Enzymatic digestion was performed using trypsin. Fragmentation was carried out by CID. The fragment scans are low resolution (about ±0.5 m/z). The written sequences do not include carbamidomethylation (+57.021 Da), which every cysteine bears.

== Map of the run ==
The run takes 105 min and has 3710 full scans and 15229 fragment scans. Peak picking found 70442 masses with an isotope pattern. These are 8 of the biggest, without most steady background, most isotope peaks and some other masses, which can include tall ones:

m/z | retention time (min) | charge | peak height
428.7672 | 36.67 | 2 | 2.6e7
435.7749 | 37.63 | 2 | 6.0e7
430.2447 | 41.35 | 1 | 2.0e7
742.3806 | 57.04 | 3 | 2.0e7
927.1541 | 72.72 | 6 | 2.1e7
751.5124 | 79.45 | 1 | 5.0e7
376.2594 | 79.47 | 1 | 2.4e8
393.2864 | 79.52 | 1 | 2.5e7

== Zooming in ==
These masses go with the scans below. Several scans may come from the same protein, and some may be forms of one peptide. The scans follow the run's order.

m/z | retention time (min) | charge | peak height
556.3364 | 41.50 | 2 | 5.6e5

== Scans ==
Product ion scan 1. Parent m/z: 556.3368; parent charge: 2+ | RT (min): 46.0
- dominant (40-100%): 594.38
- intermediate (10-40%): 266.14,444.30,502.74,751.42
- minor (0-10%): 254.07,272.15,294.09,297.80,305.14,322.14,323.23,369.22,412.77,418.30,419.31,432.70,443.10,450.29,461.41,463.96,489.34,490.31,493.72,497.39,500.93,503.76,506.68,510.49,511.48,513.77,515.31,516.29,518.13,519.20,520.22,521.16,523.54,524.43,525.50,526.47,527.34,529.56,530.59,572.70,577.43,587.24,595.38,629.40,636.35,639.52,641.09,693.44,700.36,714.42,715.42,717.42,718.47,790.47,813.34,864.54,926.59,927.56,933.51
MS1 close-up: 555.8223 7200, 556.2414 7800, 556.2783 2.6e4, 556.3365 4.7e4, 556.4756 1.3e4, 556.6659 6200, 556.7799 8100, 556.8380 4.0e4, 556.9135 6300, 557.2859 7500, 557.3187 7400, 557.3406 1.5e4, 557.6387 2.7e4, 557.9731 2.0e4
Identified fragments:
m/z 322.14: y2 +FR
m/z 700.36: y6
m/z 693.44: b7
m/z 790.47: b8 +P
m/z 305.14: y2-NH3
What it could be: {"AILNALPPFR": 0.90}

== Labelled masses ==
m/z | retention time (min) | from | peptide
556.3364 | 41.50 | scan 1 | AILNALPPFR